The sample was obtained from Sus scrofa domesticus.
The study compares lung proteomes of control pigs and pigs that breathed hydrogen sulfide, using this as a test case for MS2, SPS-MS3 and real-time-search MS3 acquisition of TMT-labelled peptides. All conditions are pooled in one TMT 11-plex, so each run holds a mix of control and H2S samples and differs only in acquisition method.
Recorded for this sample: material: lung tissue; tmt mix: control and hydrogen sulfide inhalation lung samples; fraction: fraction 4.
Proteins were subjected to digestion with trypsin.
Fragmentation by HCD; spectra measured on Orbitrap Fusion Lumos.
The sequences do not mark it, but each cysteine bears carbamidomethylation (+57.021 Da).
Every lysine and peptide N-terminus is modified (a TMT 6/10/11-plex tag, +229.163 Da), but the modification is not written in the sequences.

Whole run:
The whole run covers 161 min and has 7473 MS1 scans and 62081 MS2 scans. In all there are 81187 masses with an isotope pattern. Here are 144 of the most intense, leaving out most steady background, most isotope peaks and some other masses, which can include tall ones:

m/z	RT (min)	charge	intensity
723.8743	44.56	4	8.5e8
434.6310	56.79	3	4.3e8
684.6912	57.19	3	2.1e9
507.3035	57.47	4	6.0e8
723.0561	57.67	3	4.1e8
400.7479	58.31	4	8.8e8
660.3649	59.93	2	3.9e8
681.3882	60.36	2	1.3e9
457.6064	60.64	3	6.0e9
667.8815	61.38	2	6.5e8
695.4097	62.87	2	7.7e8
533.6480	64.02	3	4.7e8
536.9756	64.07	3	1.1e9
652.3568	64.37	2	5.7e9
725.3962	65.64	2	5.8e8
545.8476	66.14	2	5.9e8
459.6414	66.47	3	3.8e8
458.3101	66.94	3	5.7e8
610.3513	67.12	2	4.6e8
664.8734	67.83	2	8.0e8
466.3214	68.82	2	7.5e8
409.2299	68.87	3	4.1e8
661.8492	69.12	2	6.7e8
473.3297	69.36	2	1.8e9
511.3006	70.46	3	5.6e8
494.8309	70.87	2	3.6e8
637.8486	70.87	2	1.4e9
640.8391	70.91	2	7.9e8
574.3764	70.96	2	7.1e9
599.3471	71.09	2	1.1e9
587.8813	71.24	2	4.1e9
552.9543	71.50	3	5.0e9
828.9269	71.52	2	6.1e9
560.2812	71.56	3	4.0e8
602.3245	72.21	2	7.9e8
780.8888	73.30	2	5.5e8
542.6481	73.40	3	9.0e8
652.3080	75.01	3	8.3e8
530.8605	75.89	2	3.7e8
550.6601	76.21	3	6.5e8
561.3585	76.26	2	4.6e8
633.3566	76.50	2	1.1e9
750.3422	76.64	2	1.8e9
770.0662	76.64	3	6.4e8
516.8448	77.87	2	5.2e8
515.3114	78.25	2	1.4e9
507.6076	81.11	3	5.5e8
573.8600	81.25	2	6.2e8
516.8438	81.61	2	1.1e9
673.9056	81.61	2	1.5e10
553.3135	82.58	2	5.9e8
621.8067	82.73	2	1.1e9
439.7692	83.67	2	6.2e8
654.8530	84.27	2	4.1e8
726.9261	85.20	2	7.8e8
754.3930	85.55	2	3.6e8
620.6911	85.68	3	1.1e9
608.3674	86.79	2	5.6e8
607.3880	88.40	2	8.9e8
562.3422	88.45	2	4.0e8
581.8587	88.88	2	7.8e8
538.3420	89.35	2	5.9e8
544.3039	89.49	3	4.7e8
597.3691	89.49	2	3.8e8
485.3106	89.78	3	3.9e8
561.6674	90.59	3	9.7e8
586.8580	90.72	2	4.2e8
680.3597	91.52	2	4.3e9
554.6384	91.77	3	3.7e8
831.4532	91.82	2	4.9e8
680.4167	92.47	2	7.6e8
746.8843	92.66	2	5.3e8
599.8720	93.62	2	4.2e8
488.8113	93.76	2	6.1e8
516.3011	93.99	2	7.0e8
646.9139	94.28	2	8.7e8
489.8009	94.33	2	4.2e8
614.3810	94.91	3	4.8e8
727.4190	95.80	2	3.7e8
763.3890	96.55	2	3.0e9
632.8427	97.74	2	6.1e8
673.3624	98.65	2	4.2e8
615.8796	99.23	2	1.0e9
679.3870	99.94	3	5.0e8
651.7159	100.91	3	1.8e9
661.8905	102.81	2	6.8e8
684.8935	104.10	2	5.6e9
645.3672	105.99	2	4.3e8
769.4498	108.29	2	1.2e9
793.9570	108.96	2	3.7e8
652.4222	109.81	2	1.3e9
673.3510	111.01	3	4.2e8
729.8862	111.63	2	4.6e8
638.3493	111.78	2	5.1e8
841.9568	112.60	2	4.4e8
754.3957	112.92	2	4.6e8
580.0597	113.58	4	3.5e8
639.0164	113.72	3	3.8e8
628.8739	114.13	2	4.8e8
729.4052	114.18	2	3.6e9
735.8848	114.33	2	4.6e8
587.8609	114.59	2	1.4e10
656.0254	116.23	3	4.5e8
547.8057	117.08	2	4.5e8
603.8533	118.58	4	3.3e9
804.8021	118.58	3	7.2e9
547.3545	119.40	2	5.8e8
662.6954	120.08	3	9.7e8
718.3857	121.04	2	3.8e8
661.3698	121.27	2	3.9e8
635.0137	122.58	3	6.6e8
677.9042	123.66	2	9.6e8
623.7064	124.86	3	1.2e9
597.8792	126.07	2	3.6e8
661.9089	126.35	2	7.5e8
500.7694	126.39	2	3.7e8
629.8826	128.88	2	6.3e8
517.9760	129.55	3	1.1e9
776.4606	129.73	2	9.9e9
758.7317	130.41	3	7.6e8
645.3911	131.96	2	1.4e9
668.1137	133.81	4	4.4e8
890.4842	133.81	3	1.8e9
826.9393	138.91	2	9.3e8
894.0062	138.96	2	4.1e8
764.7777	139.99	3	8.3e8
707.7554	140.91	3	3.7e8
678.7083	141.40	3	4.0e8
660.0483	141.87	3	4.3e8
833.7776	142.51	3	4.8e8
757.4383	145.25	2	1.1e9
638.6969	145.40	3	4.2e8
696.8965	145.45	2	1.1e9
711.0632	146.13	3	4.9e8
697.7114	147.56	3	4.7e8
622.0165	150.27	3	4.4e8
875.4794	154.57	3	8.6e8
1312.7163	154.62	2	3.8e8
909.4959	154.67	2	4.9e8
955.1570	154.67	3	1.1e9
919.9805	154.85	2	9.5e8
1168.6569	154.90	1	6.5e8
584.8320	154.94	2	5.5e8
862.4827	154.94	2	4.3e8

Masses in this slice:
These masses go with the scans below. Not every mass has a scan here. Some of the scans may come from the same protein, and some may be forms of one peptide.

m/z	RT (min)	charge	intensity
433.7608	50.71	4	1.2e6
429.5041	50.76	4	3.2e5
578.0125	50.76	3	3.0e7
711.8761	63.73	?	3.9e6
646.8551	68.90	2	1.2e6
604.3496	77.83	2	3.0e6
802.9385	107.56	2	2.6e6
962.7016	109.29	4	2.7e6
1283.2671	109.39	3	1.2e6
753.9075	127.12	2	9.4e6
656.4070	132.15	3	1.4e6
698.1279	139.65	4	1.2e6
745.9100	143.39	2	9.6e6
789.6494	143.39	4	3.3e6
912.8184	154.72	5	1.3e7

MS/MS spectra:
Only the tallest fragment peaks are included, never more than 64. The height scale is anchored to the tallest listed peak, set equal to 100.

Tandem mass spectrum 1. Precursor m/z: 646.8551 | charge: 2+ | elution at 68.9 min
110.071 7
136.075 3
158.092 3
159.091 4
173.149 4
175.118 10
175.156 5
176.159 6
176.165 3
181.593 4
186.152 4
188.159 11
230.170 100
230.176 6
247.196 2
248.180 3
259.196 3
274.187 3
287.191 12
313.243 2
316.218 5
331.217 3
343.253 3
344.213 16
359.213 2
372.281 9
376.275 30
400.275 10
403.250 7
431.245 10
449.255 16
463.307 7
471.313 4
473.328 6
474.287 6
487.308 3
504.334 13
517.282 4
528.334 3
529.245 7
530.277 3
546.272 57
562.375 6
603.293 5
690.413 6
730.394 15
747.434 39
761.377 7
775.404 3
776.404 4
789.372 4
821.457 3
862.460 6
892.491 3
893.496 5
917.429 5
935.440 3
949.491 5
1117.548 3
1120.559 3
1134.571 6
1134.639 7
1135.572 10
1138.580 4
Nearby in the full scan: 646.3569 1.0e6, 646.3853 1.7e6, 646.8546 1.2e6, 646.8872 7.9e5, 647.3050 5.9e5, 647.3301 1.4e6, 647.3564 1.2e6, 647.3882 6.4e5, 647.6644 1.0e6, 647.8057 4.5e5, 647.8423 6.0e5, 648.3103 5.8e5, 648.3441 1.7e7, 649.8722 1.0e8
Matches:
#1 NSN[Deamidated]GWQK: near certain, 99%
Source protein: FERM, ARHGEF and pleckstrin domain-containing protein 1 (FARP1, A0A8D1SKD6)
Annotation:
| m/z | ion |
|---|---|
| 230.170 | intact tag |
| 546.272 | b3 |
| 747.434 | y4 |
| 376.275 | y1 |
| 344.213 | b1 |
| 504.334 | y2 |
| 431.245 | b2 |
| 403.250 | a2 |
| 761.377 | a5 |
| 529.245 | b3-NH3 |
| 862.460 | y5 |
| 690.413 | y3 |
| 316.218 | a1 |
| 917.429 | b6 |
| 603.293 | b4 |
| 949.491 | y6 |
| 789.372 | b5 |
| 159.091 | immonium W |
| 487.308 | y2-NH3 |

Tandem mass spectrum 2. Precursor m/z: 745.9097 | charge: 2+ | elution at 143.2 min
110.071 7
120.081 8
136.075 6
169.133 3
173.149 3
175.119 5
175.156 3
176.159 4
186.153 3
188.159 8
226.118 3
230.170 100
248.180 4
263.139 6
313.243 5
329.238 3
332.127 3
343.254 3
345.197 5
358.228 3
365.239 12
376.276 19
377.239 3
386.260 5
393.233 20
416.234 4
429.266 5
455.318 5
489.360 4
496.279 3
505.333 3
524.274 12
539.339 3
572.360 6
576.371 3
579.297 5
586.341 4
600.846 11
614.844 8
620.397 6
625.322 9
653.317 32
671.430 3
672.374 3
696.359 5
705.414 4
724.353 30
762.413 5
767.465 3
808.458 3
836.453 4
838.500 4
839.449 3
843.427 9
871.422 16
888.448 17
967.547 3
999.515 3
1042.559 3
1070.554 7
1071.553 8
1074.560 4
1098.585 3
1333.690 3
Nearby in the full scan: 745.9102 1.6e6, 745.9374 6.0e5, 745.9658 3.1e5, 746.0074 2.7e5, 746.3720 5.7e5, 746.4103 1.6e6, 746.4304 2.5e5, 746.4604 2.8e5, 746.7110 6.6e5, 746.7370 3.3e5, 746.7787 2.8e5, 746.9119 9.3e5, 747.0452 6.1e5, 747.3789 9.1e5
Matches:
#1 YMEAFKPF: near certain, 99%
Source protein: Importin subunit beta-1 (A0A4X1UNJ1)
Annotation:
| m/z | ion |
|---|---|
| 230.170 | intact tag |
| 653.317 | b3 |
| 724.353 | b4 |
| 393.233 | b1 |
| 871.422 | b5 |
| 365.239 | a1 |
| 524.274 | b2 |
| 843.427 | a5 |
| 625.322 | a3 |
| 120.081 | immonium F |
| 614.844 | b6(2+) |
| 620.397 | y3 |
| 136.075 | immonium Y |
| 263.139 | y2 |
| 696.359 | a4 |
| 838.500 | y5 |
| 705.414 | internal EAFK |
| 496.279 | a2 |
| 332.127 | internal MEA |
| 576.371 | internal AFK |
| 1098.585 | y7 |
| 967.547 | y6 |
| 767.465 | y4 |

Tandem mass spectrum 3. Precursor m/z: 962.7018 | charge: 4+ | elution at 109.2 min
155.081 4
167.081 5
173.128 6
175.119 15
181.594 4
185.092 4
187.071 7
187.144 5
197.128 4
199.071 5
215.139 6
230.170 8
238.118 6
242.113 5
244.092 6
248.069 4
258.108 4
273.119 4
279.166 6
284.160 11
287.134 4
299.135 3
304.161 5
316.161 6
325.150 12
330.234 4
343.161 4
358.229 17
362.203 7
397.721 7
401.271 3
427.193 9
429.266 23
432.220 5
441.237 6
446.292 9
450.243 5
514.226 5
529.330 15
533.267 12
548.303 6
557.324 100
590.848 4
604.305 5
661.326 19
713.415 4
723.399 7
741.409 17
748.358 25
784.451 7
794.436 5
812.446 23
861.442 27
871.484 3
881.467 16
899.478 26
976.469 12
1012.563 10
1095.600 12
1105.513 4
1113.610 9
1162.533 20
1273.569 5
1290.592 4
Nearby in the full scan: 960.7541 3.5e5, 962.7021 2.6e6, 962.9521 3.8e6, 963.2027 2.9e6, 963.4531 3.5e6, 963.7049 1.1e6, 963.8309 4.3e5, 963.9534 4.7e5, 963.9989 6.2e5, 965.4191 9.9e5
Matches:
#1 QAQPSASLTLGEGAESPGSGQSCQQGEDLSGATQER: near certain, 99%
Source protein: FERM, ARHGEF and pleckstrin domain-containing protein 1 (FARP1, A0A8D1SKD6)
Annotation:
| m/z | ion |
|---|---|
| 557.324 | b3 |
| 861.442 | y8 |
| 899.478 | b7 |
| 748.358 | y7 |
| 812.446 | b6 |
| 429.266 | b2 |
| 1162.533 | y11 |
| 661.326 | y6 |
| 358.229 | b1 |
| 741.409 | b5 |
| 881.467 | b7-H2O |
| 175.119 | y1 |
| 529.330 | a3 |
| 976.469 | y9 |
| 1095.600 | b9-H2O |
| 533.267 | y4 |
| 1012.563 | b8 |
| 427.193 | internal PGSGQ |
| 1113.610 | b9 |
| 230.170 | intact tag |
| 723.399 | b5-H2O |
| 784.451 | a6 |
| 187.071 | internal GE |
| 244.092 | internal GEG |
| 215.139 | internal LT |
| 242.113 | internal SPG |
| 1273.569 | y12-NH3 |
| 167.081 | internal PS-H2O |
| 432.220 | y3 |
| 187.144 | internal LT-CO |
| 794.436 | b6-H2O |
| 514.226 | internal PGSGQS |
| 604.305 | y5 |
| 304.161 | y2 |
| 185.092 | internal PS |
| 258.108 | internal QE |
| 287.134 | y2-NH3 |
| 330.234 | a1 |
| 1105.513 | y10 |
| 273.119 | internal SGQ |
| 713.415 | a5 |
| 197.128 | internal LT-H2O |
| 1290.592 | y12 |
| 343.161 | internal PSAS |
| 155.081 | internal PG |
| 248.069 | internal SC |
| 299.135 | internal PGSG |
| 871.484 | a7 |
| 401.271 | a2 |

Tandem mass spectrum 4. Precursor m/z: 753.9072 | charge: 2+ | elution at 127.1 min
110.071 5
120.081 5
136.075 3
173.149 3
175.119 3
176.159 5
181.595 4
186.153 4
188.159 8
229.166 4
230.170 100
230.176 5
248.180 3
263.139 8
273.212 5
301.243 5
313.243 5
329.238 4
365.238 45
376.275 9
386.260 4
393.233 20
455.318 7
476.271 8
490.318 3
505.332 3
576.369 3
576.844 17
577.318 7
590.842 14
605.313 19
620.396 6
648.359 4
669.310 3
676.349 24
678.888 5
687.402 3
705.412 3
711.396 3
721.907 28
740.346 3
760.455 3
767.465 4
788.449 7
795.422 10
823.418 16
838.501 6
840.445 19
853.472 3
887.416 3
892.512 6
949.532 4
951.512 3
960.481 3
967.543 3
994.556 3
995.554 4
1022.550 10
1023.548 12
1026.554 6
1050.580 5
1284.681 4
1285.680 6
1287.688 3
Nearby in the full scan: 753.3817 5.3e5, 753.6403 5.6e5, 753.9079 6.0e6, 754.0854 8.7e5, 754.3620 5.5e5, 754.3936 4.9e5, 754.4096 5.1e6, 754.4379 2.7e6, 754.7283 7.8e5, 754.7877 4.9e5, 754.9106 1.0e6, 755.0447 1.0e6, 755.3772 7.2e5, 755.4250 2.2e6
Against scan 2, this peptide measures about 15.99 Da heavier. Shared peaks include that scan's b1, y2, y3, y4, y5 and y6. Moved by the same mass: scan 2's b3 to 669.310, b4 to 740.346, b5 to 887.416.
Matches:
#1 YM[Oxidation]EAFKPF: very likely, 85%
Source protein: Importin subunit beta-1 (A0A4X1UNJ1)
Annotation:
| m/z | ion |
|---|---|
| 230.170 | intact tag |
| 365.238 | a1 |
| 721.907 | prec-CH4SO(2+) |
| 676.349 | b4-CH4SO |
| 393.233 | b1 |
| 605.313 | b3-CH4SO |
| 823.418 | b5-CH4SO |
| 263.139 | y2 |
| 476.271 | b2-CH4SO |
| 620.396 | y3 |
| 838.501 | y5 |
| 120.081 | immonium F |
| 1050.580 | y7-CH4SO |
| 767.465 | y4 |
| 949.532 | y6-H2O |
| 887.416 | b5 |
| 136.075 | immonium Y |
| 967.543 | y6 |
| 740.346 | b4 |
| 669.310 | b3 |
| 705.412 | internal EAFK |
| 576.369 | internal AFK |

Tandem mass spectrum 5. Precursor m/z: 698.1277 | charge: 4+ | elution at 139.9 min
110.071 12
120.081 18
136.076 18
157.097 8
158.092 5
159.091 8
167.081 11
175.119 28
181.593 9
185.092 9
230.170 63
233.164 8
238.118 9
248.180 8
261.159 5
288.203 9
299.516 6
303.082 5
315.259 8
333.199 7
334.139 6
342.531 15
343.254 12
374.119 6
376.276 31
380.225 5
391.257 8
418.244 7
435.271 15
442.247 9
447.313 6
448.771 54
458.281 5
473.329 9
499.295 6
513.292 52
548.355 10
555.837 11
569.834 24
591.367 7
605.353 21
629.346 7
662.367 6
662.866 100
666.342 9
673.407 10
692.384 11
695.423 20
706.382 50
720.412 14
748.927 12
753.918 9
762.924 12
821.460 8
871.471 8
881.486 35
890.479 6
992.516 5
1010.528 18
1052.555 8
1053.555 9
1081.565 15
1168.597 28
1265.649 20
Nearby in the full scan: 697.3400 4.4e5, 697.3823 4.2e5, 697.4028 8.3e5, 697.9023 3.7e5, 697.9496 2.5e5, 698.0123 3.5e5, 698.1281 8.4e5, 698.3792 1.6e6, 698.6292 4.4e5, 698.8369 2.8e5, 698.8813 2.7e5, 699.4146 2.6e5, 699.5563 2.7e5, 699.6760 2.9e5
Matches:
#1 GKHDELADSLPSAEGEFIFLR: near certain, 99%
Source protein: 5'-3' exoribonuclease (A0A480ZX57)
Annotation:
| m/z | ion |
|---|---|
| 662.866 | b8(2+) |
| 230.170 | intact tag |
| 448.771 | b4(2+) |
| 513.292 | b5(2+) |
| 706.382 | b9(2+) |
| 881.486 | y7 |
| 1168.597 | y10 |
| 175.119 | y1 |
| 569.834 | b6(2+) |
| 605.353 | b7(2+) |
| 1265.649 | y11 |
| 695.423 | y5 |
| 120.081 | immonium F |
| 1010.528 | y8 |
| 435.271 | y3 |
| 1081.565 | y9 |
| 342.531 | b5(3+) |
| 110.071 | immonium H |
| 762.924 | b10(2+) |
| 167.081 | internal PS-H2O |
| 548.355 | y4 |
| 442.247 | b8(3+) |
| 185.092 | internal PS |
| 753.918 | b10-H2O(2+) |
| 288.203 | y2 |
| 233.164 | internal FI-CO |
| 157.097 | internal PS-CO |
| 391.257 | b3(2+) |
| 418.244 | y3-NH3 |
| 334.139 | internal GEF |
| 890.479 | b13(2+) |
| 299.516 | b4(3+) |
| 380.225 | b6(3+) |
| 992.516 | y8-H2O |
| 261.159 | internal FI |
| 158.092 | y1-NH3 |

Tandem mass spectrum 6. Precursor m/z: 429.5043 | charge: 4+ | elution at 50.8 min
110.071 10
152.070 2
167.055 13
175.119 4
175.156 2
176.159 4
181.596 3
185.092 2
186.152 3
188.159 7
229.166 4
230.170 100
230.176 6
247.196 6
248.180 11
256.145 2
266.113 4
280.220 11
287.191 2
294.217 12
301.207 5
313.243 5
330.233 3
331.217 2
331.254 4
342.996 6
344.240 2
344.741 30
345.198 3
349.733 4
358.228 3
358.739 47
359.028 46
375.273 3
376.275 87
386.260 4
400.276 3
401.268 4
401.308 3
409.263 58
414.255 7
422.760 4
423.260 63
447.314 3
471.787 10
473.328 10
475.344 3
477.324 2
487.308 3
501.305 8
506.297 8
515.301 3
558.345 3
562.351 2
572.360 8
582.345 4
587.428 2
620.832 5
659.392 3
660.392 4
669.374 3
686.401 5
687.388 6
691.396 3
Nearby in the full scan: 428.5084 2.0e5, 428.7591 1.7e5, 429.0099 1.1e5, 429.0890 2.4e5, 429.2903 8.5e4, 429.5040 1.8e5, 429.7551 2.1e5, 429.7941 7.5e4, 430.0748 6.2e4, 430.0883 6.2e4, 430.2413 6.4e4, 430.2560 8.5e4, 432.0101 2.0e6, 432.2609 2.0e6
Matches:
#1 KEEPSNN[Ammonia-loss]VK: toss-up, 55%
#2 KEEPSN[Ammonia-loss]NVK: long shot, 20%
Positional isomers that this scan does not fully resolve.
Source protein: Importin subunit beta-1 (A0A4X1UNJ1), if the peptide is right
Annotation (top candidate):
| m/z | ion |
|---|---|
| 230.170 | intact tag |
| 376.275 | y1 |
| 423.260 | b3(2+) |
| 358.739 | b2(2+) |
| 294.217 | b1(2+) |
| 471.787 | b4(2+) |
| 506.297 | b5-H2O(2+) |
| 572.360 | y3 |
| 414.255 | b3-H2O(2+) |
| 620.832 | b7(2+) |
| 686.401 | y4 |
| 349.733 | b2-H2O(2+) |
| 475.344 | y2 |
| 669.374 | y4-NH3 |
| 515.301 | b5(2+) |
| 587.428 | b1 |

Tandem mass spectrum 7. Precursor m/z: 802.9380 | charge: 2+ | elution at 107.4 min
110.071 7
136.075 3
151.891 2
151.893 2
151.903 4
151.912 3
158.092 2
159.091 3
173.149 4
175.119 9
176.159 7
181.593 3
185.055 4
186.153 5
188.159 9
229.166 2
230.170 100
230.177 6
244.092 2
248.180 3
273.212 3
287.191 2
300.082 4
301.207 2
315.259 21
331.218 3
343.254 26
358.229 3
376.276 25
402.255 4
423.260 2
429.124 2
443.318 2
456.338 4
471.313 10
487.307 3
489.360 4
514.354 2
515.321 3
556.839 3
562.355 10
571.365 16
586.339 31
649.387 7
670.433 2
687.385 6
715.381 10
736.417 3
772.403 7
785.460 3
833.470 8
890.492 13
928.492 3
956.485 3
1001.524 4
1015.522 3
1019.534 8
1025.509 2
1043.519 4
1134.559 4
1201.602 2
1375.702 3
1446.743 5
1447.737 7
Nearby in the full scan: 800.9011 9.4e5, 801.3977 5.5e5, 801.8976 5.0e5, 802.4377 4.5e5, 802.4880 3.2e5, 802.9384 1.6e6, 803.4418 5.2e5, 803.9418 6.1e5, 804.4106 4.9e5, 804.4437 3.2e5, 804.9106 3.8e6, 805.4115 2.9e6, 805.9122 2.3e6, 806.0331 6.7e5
Matches:
#1 LQDEGPSSWK: near certain, 99%
Source protein: Acetyl-coenzyme A transporter 1 (SLC33A1, A0A4X1SNA5)
Annotation:
| m/z | ion |
|---|---|
| 230.170 | intact tag |
| 586.339 | b3 |
| 343.254 | b1 |
| 376.276 | y1 |
| 315.259 | a1 |
| 890.492 | y6 |
| 715.381 | b4 |
| 471.313 | b2 |
| 562.355 | y2 |
| 833.470 | y5 |
| 1019.534 | y7 |
| 649.387 | y3 |
| 772.403 | b5 |
| 687.385 | a4 |
| 1001.524 | y7-H2O |
| 1134.559 | y8 |
| 1043.519 | b8 |
| 956.485 | b7 |
| 1015.522 | a8 |
| 928.492 | a7 |
| 736.417 | y4 |
| 159.091 | immonium W |
| 443.318 | a2 |
| 244.092 | internal QD |
| 1025.509 | b8-H2O |

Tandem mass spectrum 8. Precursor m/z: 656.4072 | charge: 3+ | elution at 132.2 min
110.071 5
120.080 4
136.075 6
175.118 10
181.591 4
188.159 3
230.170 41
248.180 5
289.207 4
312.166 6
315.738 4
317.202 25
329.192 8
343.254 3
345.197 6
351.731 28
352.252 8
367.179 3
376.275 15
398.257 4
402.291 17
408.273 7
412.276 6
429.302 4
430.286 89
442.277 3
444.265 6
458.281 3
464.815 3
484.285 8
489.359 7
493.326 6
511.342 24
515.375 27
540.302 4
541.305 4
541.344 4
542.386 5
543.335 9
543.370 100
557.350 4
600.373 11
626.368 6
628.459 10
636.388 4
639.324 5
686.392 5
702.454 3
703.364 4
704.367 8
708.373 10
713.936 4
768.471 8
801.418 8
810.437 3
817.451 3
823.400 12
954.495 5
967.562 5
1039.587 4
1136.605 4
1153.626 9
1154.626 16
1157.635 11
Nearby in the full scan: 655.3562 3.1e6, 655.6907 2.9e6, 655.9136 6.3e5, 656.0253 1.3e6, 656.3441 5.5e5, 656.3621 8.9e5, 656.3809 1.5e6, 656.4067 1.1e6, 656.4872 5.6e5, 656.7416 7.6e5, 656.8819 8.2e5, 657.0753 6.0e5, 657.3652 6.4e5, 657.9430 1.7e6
Matches:
#1 KDLIGVDNLVIPGR: near certain, 99%
Source protein: FERM, ARHGEF and pleckstrin domain-containing protein 1 (FARP1, A0A8D1SKD6)
Annotation:
| m/z | ion |
|---|---|
| 230.170 | intact tag |
| 351.731 | b2(2+) |
| 600.373 | b7(2+) |
| 175.118 | y1 |
| 329.192 | y3 |
| 768.471 | y7 |
| 408.273 | b3(2+) |
| 312.166 | y3-NH3 |
| 493.326 | b5(2+) |
| 541.344 | y5 |
| 1039.587 | y10 |
| 713.936 | b9(2+) |
| 464.815 | b4(2+) |
| 702.454 | b2 |
| 442.277 | y4 |

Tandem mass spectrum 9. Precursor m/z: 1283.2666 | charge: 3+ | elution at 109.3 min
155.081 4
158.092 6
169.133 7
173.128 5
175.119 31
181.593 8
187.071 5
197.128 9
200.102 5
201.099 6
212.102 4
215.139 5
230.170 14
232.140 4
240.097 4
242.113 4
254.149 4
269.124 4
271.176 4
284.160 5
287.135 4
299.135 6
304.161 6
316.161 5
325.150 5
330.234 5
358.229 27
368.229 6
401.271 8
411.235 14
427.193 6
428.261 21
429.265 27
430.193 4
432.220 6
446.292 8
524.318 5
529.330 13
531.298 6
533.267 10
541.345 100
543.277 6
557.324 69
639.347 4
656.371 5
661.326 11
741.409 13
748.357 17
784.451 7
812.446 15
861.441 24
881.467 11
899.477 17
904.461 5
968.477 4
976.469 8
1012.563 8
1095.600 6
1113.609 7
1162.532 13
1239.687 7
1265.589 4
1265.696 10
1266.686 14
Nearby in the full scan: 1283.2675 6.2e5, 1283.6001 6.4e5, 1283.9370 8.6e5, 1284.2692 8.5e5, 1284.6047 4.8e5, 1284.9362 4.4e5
The same neutral mass as scan 3, in a different charge state and at about the same time. The peaks in common include that scan's y2, y3, y4, y6, y7, y8, y9 and y11.
Matches:
#1 QAQPSASLTLGEGAESPGSGQSCQQGEDLSGATQER: very likely, 90%
Source protein: FERM, ARHGEF and pleckstrin domain-containing protein 1 (FARP1, A0A8D1SKD6)
Annotation:
| m/z | ion |
|---|---|
| 557.324 | b3 |
| 175.119 | y1 |
| 358.229 | b1 |
| 429.265 | b2 |
| 861.441 | y8 |
| 899.477 | b7 |
| 748.357 | y7 |
| 812.446 | b6 |
| 1266.686 | b11-NH3 |
| 230.170 | intact tag |
| 529.330 | a3 |
| 741.409 | b5 |
| 1162.532 | y11 |
| 881.467 | b7-H2O |
| 661.326 | y6 |
| 533.267 | y4 |
| 1265.696 | b11-H2O |
| 197.128 | internal LT-H2O |
| 1012.563 | b8 |
| 976.469 | y9 |
| 401.271 | a2 |
| 1113.609 | b9 |
| 784.451 | a6 |
| 304.161 | y2 |
| 158.092 | y1-NH3 |
| 427.193 | internal PGSGQ |
| 299.135 | internal PGSG |
| 432.220 | y3 |
| 1095.600 | b9-H2O |
| 200.102 | internal AQ |
| 330.234 | a1 |
| 187.071 | internal GE |
| 215.139 | internal LT |
| 430.193 | internal ATQE |
| 242.113 | internal SPG |
| 287.135 | y2-NH3 |
| 155.081 | internal PG |

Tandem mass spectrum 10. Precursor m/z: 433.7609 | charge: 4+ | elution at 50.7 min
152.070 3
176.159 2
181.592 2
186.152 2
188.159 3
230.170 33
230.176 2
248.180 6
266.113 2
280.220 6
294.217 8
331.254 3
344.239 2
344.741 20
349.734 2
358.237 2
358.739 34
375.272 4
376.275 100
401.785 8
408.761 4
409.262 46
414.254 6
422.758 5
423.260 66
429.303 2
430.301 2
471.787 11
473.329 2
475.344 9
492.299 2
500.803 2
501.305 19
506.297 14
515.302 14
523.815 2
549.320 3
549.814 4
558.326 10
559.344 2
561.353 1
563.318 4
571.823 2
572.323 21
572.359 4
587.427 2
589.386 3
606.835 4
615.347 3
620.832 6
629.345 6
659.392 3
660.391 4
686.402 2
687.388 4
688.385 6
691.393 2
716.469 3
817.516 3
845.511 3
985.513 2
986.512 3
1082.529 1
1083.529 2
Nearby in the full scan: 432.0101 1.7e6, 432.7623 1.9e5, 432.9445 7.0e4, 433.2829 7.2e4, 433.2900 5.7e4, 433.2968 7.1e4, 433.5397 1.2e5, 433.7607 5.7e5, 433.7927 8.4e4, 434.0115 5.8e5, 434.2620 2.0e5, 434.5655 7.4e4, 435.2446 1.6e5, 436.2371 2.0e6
Matches:
#1 KEEPSNNVK: near certain, 99%
Source protein: Importin subunit beta-1 (A0A4X1UNJ1)
Annotation:
| m/z | ion |
|---|---|
| 376.275 | y1 |
| 423.260 | b3(2+) |
| 358.739 | b2(2+) |
| 230.170 | intact tag |
| 572.323 | b6(2+) |
| 506.297 | b5-H2O(2+) |
| 515.302 | b5(2+) |
| 471.787 | b4(2+) |
| 475.344 | y2 |
| 294.217 | b1(2+) |
| 629.345 | b7(2+) |
| 414.254 | b3-H2O(2+) |
| 620.832 | b7-NH3(2+) |
| 572.359 | y3-NH3 |
| 563.318 | b6-H2O(2+) |
| 845.511 | b3 |
| 817.516 | a3 |
| 716.469 | b2 |
| 589.386 | y3 |
| 587.427 | b1 |
| 686.402 | y4-NH3 |
| 349.734 | b2-H2O(2+) |

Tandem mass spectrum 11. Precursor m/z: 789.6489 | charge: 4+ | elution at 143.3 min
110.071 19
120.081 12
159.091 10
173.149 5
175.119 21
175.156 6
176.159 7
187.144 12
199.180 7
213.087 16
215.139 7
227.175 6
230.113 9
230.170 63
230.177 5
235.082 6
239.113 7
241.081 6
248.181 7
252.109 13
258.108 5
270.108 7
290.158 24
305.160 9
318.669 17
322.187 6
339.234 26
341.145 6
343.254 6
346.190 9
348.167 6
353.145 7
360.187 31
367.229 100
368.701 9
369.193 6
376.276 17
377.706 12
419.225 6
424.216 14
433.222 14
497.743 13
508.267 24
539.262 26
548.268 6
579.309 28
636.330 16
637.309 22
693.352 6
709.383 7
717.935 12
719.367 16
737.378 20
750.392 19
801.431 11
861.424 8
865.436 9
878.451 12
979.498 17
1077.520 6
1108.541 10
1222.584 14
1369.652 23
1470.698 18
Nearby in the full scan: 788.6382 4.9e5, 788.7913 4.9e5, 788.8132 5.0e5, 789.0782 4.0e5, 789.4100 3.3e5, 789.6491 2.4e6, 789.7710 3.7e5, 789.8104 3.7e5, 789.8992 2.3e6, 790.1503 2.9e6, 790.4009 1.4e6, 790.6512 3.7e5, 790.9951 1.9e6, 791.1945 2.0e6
Matches:
#1 EYGGTAGELDITAWNAVLLASEEDFVR: toss-up, 60%
Source protein: Alpha tocopherol transfer protein like (TTPAL, A0A5G2R4K2), if the peptide is right
Annotation:
| m/z | ion |
|---|---|
| 579.309 | b3 |
| 175.119 | y1 |
| 737.378 | b5 |
| 719.367 | b5-H2O |
| 636.330 | b4 |
| 1222.584 | b10 |
| 120.081 | immonium F |
| 159.091 | immonium W |
| 865.436 | b7 |
| 709.383 | a5 |

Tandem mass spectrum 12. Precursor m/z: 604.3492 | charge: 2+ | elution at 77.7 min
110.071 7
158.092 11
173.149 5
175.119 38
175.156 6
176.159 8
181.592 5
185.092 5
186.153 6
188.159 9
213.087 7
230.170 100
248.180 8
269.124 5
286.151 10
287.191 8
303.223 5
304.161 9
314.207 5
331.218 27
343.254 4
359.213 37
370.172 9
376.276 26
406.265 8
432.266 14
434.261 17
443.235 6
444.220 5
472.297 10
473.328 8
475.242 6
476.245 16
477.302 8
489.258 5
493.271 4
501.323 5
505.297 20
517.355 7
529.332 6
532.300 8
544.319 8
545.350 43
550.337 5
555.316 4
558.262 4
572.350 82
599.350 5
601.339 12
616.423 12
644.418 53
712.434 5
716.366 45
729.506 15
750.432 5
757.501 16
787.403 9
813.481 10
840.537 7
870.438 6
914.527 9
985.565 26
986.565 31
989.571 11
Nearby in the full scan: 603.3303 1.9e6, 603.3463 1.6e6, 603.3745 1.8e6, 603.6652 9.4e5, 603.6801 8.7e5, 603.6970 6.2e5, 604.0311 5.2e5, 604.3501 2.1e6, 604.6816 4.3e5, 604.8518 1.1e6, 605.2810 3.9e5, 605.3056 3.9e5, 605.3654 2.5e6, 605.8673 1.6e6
Matches:
#1 TTLVIM[Oxidation]ER: very likely, 95%
Source protein: Importin subunit beta-1 (A0A4X1UNJ1)
Annotation:
| m/z | ion |
|---|---|
| 230.170 | intact tag |
| 572.350 | prec-CH4SO(2+) |
| 644.418 | b4 |
| 545.350 | b3 |
| 175.119 | y1 |
| 331.218 | b1 |
| 757.501 | b5 |
| 729.506 | a5 |
| 432.266 | b2 |
| 616.423 | a4 |
| 158.092 | y1-NH3 |
| 286.151 | y2-H2O |
| 813.481 | y7-CH4SO |
| 304.161 | y2 |
| 517.355 | a3 |
| 840.537 | b6-CH4SO |
| 599.350 | y5-CH4SO |
| 303.223 | a1 |
| 712.434 | y6-CH4SO |
| 314.207 | internal TLV |

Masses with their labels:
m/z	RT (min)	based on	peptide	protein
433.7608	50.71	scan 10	KEEPSNNVK	Importin subunit beta-1 (A0A4X1UNJ1)
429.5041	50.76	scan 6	KEEPSNN[Ammonia-loss]VK (uncertain)	Importin subunit beta-1 (A0A4X1UNJ1), if the peptide is right
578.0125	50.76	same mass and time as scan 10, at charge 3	KEEPSNNVK	Importin subunit beta-1 (A0A4X1UNJ1)
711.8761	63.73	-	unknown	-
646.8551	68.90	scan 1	NSN[Deamidated]GWQK	FARP1
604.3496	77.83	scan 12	TTLVIM[Oxidation]ER	Importin subunit beta-1 (A0A4X1UNJ1)
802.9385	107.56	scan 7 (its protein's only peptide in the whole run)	LQDEGPSSWK	SLC33A1 (rests on one peptide)
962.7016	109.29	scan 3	QAQPSASLTLGEGAESPGSGQSCQQGEDLSGATQER	FARP1
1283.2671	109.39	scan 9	QAQPSASLTLGEGAESPGSGQSCQQGEDLSGATQER	FARP1
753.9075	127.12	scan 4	YM[Oxidation]EAFKPF	Importin subunit beta-1 (A0A4X1UNJ1)
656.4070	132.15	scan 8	KDLIGVDNLVIPGR	FARP1
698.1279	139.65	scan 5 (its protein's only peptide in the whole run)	GKHDELADSLPSAEGEFIFLR	5'-3' exoribonuclease (A0A480ZX57) (rests on one peptide)
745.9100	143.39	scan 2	YMEAFKPF	Importin subunit beta-1 (A0A4X1UNJ1)
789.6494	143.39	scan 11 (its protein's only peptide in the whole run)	EYGGTAGELDITAWNAVLLASEEDFVR (uncertain)	TTPAL, if the peptide is right (rests on one peptide)
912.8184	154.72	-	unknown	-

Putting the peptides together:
- Scans 1, 3, 8 and 9: 3 peptides of FERM, ARHGEF and pleckstrin domain-containing protein 1 (FARP1, A0A8D1SKD6). These scans cover residues 388-423, 755-768 and 954-960 of its 1054 residues.
- Scans 2, 4, 10 and 12: 3 peptides of Importin subunit beta-1 (A0A4X1UNJ1). These scans cover residues 183-191, 550-557 and 646-653 of its 879 residues. Scan 6 may belong here too.